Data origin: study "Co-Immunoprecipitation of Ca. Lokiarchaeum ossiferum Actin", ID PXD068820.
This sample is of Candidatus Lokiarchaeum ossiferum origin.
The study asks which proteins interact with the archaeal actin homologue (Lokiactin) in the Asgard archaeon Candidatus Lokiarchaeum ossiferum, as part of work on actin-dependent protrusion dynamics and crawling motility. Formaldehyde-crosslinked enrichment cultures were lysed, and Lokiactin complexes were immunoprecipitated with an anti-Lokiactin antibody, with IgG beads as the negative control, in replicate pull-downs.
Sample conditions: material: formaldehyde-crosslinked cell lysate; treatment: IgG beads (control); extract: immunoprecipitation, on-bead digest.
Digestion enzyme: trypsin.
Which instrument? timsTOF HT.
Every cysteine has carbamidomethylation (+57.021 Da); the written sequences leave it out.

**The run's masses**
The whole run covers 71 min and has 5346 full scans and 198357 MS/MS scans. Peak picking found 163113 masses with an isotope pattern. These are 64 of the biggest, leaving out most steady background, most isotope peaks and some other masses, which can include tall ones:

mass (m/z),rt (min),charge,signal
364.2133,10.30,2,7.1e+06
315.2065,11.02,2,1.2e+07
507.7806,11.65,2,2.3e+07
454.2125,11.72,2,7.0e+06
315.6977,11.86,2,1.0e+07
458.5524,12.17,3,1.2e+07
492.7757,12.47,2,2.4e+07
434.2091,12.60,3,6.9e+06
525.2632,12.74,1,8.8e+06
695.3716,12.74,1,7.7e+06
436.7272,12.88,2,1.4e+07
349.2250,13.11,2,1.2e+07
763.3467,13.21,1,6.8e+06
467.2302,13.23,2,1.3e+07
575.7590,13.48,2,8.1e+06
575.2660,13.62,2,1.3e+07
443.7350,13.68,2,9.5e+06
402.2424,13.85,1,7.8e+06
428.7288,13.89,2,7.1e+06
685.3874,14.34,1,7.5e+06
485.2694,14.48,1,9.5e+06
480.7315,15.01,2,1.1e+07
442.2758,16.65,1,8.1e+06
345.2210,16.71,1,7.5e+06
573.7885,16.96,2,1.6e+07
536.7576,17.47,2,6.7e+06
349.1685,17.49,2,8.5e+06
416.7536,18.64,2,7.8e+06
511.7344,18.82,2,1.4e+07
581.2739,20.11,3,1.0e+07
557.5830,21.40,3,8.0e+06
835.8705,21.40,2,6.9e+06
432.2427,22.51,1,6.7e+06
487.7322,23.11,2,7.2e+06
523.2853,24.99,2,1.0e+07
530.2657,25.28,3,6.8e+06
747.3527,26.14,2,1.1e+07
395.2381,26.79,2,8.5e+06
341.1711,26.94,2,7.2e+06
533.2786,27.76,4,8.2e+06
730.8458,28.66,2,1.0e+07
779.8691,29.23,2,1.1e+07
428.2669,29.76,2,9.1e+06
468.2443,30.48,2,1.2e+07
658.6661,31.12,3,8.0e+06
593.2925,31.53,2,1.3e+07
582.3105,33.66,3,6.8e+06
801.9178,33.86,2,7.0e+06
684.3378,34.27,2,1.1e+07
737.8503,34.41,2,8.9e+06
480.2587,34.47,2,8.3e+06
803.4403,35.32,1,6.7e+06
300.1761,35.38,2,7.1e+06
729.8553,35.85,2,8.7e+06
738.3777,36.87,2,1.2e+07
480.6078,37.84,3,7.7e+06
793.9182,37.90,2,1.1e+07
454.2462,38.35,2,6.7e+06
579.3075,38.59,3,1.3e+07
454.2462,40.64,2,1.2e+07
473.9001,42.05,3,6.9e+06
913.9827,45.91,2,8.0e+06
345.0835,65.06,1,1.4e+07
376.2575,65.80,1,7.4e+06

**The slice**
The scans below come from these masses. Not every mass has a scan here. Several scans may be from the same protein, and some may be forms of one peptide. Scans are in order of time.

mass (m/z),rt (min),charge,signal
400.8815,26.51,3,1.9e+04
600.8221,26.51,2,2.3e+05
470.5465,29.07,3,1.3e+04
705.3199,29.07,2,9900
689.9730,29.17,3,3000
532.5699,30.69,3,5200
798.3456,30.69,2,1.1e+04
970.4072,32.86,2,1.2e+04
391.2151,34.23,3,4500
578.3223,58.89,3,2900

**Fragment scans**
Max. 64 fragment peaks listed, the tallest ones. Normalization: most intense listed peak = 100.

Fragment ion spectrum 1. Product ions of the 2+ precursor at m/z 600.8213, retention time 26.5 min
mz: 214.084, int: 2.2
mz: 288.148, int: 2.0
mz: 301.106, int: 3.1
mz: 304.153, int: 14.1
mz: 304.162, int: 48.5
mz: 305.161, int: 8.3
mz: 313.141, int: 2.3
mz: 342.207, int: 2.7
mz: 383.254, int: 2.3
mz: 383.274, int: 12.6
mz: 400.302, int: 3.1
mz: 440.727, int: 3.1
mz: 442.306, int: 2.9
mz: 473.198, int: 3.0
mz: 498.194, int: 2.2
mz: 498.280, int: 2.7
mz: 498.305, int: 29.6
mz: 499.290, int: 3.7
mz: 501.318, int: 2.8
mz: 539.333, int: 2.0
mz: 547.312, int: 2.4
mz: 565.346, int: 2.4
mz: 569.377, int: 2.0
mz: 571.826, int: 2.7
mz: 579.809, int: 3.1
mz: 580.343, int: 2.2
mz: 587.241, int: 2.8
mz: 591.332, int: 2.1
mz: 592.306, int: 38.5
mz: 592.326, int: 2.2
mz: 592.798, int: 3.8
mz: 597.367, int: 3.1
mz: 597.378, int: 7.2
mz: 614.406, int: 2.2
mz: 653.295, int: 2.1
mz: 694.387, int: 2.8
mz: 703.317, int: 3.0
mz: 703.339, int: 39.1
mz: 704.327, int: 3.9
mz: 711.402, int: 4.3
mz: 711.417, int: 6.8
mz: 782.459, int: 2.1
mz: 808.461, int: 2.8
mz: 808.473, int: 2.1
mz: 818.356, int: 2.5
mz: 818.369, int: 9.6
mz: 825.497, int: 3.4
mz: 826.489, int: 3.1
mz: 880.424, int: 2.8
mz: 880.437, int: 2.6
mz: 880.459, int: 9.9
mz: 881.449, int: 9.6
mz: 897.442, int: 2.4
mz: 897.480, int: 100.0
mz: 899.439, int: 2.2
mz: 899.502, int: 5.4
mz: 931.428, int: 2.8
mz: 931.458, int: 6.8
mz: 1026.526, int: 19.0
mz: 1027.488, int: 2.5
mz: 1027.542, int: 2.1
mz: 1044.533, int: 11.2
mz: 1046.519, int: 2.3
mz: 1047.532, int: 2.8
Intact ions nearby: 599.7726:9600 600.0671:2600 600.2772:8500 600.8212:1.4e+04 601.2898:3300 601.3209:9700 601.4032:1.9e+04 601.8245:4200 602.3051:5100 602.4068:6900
Fragment ions: 304.162: y2 +ER; 703.339: y6; 818.369: y7 +D; 931.458: y8 +I; 1044.533: y9 +L; 383.274: b3 +RLI; 498.305: b4 +D; 597.367: b5 +V; 711.417: b6 +N; 782.459: b7 +A; 897.480: b8 +D; 1026.526: b9 +E; 473.198: y4-NH3; 587.241: y5-NH3; 580.343: b5-NH3; 694.387: b6-NH3; 880.459: b8-NH3; 440.727: b8-NH3++; 569.377: a5; 592.306: parent-NH3++
Peptide candidates: {"RLIDVNADER": "secure"}

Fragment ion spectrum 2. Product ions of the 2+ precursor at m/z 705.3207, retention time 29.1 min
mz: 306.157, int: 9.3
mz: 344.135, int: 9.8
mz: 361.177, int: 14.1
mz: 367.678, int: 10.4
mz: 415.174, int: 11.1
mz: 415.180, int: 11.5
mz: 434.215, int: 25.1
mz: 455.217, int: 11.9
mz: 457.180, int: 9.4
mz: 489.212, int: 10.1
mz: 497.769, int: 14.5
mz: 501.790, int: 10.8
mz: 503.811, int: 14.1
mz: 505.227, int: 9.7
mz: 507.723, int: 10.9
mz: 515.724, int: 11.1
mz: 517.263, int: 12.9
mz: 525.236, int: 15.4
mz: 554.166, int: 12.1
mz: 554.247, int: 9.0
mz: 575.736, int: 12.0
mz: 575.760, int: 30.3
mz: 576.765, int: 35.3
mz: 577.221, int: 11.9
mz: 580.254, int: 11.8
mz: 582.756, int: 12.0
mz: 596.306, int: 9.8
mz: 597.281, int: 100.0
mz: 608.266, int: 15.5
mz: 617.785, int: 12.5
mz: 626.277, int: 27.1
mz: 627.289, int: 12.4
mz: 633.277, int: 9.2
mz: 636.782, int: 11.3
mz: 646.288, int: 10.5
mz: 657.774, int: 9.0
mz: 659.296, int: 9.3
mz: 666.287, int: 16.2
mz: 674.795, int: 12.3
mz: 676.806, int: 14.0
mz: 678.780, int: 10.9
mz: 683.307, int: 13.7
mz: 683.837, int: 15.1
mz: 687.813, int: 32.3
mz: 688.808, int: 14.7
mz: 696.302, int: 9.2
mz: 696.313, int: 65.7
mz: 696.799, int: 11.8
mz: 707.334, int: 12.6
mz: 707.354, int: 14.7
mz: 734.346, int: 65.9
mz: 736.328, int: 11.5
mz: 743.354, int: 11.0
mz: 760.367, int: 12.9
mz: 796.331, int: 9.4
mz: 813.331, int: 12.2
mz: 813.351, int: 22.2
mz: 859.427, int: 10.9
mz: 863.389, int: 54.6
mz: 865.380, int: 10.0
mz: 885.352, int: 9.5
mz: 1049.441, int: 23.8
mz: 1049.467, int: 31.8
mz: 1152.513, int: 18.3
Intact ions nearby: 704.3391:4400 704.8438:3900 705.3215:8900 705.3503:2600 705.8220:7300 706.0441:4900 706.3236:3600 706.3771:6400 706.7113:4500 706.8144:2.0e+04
Fragment ions: 306.157: y2 +MR; 434.215: y3 +Q; 597.281: y4 +Y; 734.346: y5 +H; 367.678: y5++; 863.389: y6 +E; 1049.467: y7 +W; 525.236: y7++; 575.760: y8++ +T; 626.277: y9++ +T; 676.806: y10++ +T; 361.177: b4; 813.351: b7 +WEH; 580.254: y4-NH3; 696.313: parent-H2O++; 696.799: parent-NH3++
Peptide candidates: {"GTTTWEHYQMR": "secure"}

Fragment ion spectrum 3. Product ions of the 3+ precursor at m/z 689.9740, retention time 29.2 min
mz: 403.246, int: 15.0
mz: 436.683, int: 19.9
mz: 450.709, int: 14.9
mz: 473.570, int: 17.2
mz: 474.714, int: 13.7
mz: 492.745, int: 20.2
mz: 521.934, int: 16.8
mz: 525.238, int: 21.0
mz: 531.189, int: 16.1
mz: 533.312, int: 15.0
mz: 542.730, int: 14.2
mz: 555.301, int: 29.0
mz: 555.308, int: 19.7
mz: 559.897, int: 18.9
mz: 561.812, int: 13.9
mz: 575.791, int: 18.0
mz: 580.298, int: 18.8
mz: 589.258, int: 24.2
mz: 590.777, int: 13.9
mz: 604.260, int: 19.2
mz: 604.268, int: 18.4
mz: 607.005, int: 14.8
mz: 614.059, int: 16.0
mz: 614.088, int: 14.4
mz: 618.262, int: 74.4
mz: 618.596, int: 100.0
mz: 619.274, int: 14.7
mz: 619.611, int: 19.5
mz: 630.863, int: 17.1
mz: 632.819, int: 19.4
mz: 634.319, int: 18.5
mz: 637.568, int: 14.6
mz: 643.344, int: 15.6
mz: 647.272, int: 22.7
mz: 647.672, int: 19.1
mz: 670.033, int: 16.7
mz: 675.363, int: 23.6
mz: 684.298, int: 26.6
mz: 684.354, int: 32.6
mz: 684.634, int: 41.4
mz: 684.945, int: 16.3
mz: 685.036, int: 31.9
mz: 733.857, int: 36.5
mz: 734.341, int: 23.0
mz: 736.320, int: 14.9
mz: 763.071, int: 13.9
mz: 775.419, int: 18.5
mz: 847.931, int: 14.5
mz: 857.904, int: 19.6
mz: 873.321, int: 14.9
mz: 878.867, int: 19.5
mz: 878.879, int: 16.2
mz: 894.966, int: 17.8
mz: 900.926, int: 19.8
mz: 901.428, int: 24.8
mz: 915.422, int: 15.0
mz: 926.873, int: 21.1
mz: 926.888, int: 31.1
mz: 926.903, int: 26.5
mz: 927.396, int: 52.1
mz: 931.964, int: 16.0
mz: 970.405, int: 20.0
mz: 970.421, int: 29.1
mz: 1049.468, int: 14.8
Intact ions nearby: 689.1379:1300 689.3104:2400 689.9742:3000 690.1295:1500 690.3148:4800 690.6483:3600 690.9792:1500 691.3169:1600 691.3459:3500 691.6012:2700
Against scan 2, the neutral mass is about 658.27 Da heavier. Shared peaks include that scan's y5, y7 and y7++.
Fragment ions: 734.341: y5; 1049.468: y7 +WE; 525.238: y7++; 926.888: y15++; 618.262: y15+++; 970.405: y16++ +S; 647.272: y16+++; 736.320: b13++; 684.298: parent-NH3+++; 618.596: y15+++ isotope; 684.634: parent-NH3+++ isotope; 927.396: y15++ isotope
Peptide candidates: {"KSPCGEGTTTWEHYQMR": "uncertain"}

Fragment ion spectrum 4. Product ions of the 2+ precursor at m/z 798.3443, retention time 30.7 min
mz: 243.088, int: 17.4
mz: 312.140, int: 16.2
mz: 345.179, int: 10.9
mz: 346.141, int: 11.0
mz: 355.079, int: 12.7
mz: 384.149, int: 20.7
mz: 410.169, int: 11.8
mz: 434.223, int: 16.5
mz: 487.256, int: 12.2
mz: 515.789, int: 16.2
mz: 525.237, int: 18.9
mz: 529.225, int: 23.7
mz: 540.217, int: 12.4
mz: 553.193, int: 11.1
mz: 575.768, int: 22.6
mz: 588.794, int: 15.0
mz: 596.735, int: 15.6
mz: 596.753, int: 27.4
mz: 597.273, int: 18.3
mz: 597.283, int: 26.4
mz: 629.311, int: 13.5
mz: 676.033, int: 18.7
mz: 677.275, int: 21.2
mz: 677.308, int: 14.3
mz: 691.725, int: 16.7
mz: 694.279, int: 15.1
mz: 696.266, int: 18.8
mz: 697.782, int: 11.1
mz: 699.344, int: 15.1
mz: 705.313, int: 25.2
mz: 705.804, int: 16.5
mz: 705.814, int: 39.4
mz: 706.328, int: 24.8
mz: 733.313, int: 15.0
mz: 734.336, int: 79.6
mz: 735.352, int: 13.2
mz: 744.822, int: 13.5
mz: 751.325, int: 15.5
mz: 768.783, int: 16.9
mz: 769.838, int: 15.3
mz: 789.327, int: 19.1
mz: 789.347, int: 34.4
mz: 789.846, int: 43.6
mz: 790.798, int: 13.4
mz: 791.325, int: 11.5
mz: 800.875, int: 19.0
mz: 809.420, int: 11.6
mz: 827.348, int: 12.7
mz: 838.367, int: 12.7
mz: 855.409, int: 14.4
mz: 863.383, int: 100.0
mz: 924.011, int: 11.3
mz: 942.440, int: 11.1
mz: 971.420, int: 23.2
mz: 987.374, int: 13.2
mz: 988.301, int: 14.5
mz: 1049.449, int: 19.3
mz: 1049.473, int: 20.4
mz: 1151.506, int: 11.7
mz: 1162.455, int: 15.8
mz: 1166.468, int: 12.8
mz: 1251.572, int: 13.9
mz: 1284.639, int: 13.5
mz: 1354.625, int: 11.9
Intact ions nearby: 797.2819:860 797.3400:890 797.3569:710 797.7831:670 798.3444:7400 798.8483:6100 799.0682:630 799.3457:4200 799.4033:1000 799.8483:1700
Relative to scan 2, the neutral mass is about 186.05 Da heavier. Recurring here: scan 2's y3, y4, y5, y6, y7, y7++ and y8++. Shifted by that mass, divided by the ion's charge: that scan's y10++ to 769.838 (y12++ here).
Fragment ions: 434.223: y3 +QMR; 597.283: y4 +Y; 734.336: y5 +H; 863.383: y6 +E; 1049.473: y7 +W; 525.237: y7++; 575.768: y8++ +T; 1251.572: y9 +T; 705.313: y11++ +GT; 769.838: y12++ +E; 733.313: b7; 529.225: b6-H2O; 789.347: parent-H2O++; 789.846: parent-NH3++; 705.814: y11++ isotope
Peptide candidates: {"GEGTTTWEHYQMR": "secure"}

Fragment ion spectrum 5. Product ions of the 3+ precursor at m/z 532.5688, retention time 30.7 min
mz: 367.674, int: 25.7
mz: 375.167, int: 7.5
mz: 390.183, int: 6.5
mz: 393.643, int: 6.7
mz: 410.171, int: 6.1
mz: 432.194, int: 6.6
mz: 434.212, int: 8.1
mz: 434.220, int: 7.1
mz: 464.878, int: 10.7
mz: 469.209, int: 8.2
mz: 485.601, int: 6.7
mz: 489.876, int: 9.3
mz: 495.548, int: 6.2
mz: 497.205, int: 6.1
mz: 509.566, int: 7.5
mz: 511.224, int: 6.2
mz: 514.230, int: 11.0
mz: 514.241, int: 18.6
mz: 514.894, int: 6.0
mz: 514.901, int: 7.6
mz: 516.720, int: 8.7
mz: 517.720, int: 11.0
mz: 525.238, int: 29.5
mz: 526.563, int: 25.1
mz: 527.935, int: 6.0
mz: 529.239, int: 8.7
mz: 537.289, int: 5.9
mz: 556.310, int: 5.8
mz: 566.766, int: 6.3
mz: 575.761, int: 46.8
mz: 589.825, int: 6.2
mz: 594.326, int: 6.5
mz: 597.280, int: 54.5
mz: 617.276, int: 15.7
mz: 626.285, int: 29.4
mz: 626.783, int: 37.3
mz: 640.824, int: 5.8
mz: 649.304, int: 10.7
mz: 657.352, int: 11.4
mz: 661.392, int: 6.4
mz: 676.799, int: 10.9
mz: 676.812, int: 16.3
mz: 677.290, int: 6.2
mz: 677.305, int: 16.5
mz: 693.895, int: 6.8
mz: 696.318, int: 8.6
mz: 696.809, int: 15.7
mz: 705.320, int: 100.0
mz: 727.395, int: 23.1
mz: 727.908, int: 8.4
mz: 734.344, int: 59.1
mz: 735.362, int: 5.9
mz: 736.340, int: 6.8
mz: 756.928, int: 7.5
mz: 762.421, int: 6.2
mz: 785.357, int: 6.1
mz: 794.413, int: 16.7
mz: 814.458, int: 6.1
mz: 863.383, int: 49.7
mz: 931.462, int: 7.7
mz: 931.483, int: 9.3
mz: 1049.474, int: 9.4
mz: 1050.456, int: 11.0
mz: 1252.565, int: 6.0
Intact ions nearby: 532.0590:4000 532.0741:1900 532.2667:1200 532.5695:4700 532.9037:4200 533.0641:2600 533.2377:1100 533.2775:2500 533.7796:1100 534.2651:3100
Same neutral mass as scan 4, in a different charge state and at about the same time. Recurring here: scan 4's y3, y4, y5, y6, y7, y7++, y8++ and y11++.
Fragment ions: 434.220: y3 +QMR; 597.280: y4 +Y; 734.344: y5 +H; 367.674: y5++; 863.383: y6 +E; 432.194: y6++; 1049.474: y7 +W; 525.238: y7++; 575.761: y8++ +T; 626.285: y9++ +T; 676.812: y10++ +T; 705.320: y11++ +G; 516.720: y7-NH3++; 617.276: y9-H2O++; 696.318: y11-H2O++; 696.809: y11-NH3++; 526.563: parent-H2O+++; 626.783: y9++ isotope
Peptide candidates: {"GEGTTTWEHYQMR": "secure"}

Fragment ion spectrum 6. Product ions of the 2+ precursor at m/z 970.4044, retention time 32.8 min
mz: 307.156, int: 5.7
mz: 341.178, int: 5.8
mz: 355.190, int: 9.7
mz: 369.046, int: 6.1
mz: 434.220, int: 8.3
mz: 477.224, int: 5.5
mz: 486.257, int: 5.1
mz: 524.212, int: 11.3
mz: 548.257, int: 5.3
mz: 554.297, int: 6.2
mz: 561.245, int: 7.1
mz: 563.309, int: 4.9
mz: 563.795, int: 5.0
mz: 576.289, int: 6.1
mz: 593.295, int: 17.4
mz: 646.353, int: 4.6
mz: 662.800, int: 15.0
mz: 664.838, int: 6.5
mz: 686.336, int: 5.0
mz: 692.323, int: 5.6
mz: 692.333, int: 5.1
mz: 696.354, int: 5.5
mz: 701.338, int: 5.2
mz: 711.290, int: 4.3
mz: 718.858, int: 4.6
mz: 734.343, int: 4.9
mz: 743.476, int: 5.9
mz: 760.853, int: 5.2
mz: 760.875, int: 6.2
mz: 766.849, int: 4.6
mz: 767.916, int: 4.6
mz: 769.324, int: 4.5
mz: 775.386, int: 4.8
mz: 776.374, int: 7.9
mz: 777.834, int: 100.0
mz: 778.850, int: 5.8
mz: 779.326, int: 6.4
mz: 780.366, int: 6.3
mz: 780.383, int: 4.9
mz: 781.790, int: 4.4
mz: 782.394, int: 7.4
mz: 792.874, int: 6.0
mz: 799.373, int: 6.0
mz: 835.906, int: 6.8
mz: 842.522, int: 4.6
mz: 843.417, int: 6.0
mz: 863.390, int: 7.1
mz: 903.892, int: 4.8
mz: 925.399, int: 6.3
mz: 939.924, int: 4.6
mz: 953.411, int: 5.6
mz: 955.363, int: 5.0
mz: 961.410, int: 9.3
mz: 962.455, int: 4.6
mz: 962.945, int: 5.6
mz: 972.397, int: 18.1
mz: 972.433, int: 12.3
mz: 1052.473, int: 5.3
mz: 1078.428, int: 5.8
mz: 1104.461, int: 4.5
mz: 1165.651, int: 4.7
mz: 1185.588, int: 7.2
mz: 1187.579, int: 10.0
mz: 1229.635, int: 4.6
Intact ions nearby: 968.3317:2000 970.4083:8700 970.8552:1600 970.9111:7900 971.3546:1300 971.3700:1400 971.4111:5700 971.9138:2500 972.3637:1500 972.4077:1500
Compared with scan 5, this peptide measures about 344.11 Da heavier. Shared peaks include scan 5's y3, y5 and y6.
Fragment ions: 434.220: y3 +QMR; 734.343: y5 +HY; 863.390: y6 +E; 961.410: parent-H2O++
Peptide candidates: {"SPCGEGTTTWEHYQMR": "uncertain"}

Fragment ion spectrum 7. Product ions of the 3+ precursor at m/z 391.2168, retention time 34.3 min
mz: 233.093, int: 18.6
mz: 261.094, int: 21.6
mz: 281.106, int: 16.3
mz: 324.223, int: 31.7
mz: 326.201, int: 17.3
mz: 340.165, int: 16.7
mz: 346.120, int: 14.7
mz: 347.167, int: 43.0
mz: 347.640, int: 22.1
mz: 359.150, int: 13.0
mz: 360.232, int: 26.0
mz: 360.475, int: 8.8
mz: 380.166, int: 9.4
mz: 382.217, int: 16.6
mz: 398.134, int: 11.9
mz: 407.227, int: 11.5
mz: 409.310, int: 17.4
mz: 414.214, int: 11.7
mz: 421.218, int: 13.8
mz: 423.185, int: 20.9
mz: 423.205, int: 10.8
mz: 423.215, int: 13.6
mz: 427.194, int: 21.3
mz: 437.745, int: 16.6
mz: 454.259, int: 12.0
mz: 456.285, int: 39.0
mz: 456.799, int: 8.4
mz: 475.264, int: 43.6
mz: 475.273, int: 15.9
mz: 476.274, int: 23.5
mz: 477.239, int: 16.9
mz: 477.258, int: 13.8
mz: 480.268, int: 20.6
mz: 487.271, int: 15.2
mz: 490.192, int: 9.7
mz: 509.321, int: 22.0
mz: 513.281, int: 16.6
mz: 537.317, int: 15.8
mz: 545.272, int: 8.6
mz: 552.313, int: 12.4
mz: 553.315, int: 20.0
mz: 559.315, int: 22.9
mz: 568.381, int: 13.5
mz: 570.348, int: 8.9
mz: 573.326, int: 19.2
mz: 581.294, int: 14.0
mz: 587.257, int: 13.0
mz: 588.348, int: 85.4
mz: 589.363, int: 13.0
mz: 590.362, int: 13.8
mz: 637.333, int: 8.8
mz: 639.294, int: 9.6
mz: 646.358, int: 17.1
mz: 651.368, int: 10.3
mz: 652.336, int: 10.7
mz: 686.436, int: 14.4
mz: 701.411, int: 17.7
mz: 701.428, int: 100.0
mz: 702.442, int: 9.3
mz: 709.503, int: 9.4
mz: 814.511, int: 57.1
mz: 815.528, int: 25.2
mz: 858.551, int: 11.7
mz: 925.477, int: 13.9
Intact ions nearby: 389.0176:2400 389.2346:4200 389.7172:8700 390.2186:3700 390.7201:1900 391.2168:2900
Fragment ions: 360.232: y3 +GRK; 475.264: y4 +D; 588.348: y5 +L; 701.428: y6 +I; 814.511: y7 +L; 456.285: y8++ +P; 261.094: b2 +ME; 513.281: b9++; 233.093: a2
Peptide candidates: {"MEPLILDGRK": "probable"}

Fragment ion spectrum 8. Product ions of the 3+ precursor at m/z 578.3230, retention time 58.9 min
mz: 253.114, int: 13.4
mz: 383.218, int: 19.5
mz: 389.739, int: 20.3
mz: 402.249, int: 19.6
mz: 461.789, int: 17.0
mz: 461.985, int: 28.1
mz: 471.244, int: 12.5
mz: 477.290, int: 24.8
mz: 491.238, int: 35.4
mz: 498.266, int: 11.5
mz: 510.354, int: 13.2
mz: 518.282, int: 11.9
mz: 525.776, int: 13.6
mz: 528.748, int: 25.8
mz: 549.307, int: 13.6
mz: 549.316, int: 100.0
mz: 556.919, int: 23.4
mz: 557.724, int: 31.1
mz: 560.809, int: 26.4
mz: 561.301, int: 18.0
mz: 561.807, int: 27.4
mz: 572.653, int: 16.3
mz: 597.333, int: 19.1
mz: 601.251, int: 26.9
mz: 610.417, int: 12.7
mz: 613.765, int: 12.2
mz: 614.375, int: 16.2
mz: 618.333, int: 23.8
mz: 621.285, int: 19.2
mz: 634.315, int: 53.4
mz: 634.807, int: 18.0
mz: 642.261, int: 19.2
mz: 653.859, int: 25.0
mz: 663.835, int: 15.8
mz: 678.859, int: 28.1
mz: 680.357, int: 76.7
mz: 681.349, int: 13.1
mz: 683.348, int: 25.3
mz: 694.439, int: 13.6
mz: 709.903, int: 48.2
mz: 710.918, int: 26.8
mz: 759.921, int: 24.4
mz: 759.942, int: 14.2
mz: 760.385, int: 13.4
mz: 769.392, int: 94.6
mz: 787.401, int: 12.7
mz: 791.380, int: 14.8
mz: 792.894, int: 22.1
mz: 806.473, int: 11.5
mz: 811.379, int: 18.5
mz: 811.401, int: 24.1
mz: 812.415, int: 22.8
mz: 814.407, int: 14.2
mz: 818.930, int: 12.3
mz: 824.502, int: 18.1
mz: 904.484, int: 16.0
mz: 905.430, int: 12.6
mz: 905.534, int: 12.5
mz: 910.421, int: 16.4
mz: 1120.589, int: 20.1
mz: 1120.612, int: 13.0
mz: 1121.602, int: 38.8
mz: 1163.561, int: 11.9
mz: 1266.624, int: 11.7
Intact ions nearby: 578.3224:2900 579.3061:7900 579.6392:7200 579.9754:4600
Fragment ions: 402.249: y3 +LNR; 549.316: y4 +F; 680.357: y5 +M; 811.401: y6 +M; 1120.612: y9 +PIV; 560.809: y9++; 709.903: y12++ +IGK; 461.789: b9++; 806.473: b8-NH3; 905.534: b9-NH3; 572.653: parent-NH3+++
Peptide candidates: {"TNVIGKPIVMMFLNR": "probable"}

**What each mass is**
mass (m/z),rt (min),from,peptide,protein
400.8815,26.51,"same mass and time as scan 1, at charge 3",RLIDVNADER,rps10
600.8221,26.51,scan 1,RLIDVNADER,rps10
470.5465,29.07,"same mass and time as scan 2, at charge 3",GTTTWEHYQMR,rps10
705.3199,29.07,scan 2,GTTTWEHYQMR,rps10
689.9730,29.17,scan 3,KSPCGEGTTTWEHYQMR (uncertain),"rps10, if the peptide is right"
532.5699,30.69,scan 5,GEGTTTWEHYQMR,rps10
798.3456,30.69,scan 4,GEGTTTWEHYQMR,rps10
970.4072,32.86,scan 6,SPCGEGTTTWEHYQMR (uncertain),"rps10, if the peptide is right"
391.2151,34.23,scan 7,MEPLILDGRK,folD
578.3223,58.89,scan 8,TNVIGKPIVMMFLNR,folD

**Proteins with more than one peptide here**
- Scans 1, 2, 4 and 5: 3 peptides of Small ribosomal subunit protein uS10 (rps10, A0ABY6HK25). These scans cover residues 55-67 and 71-80 of its 101 residues. Scans 3 and 6 may belong here too.
- Scans 7 and 8: 2 peptides of Bifunctional protein FolD (folD, A0ABY6HMG5). These scans cover residues 1-10 and 170-184 of its 287 residues.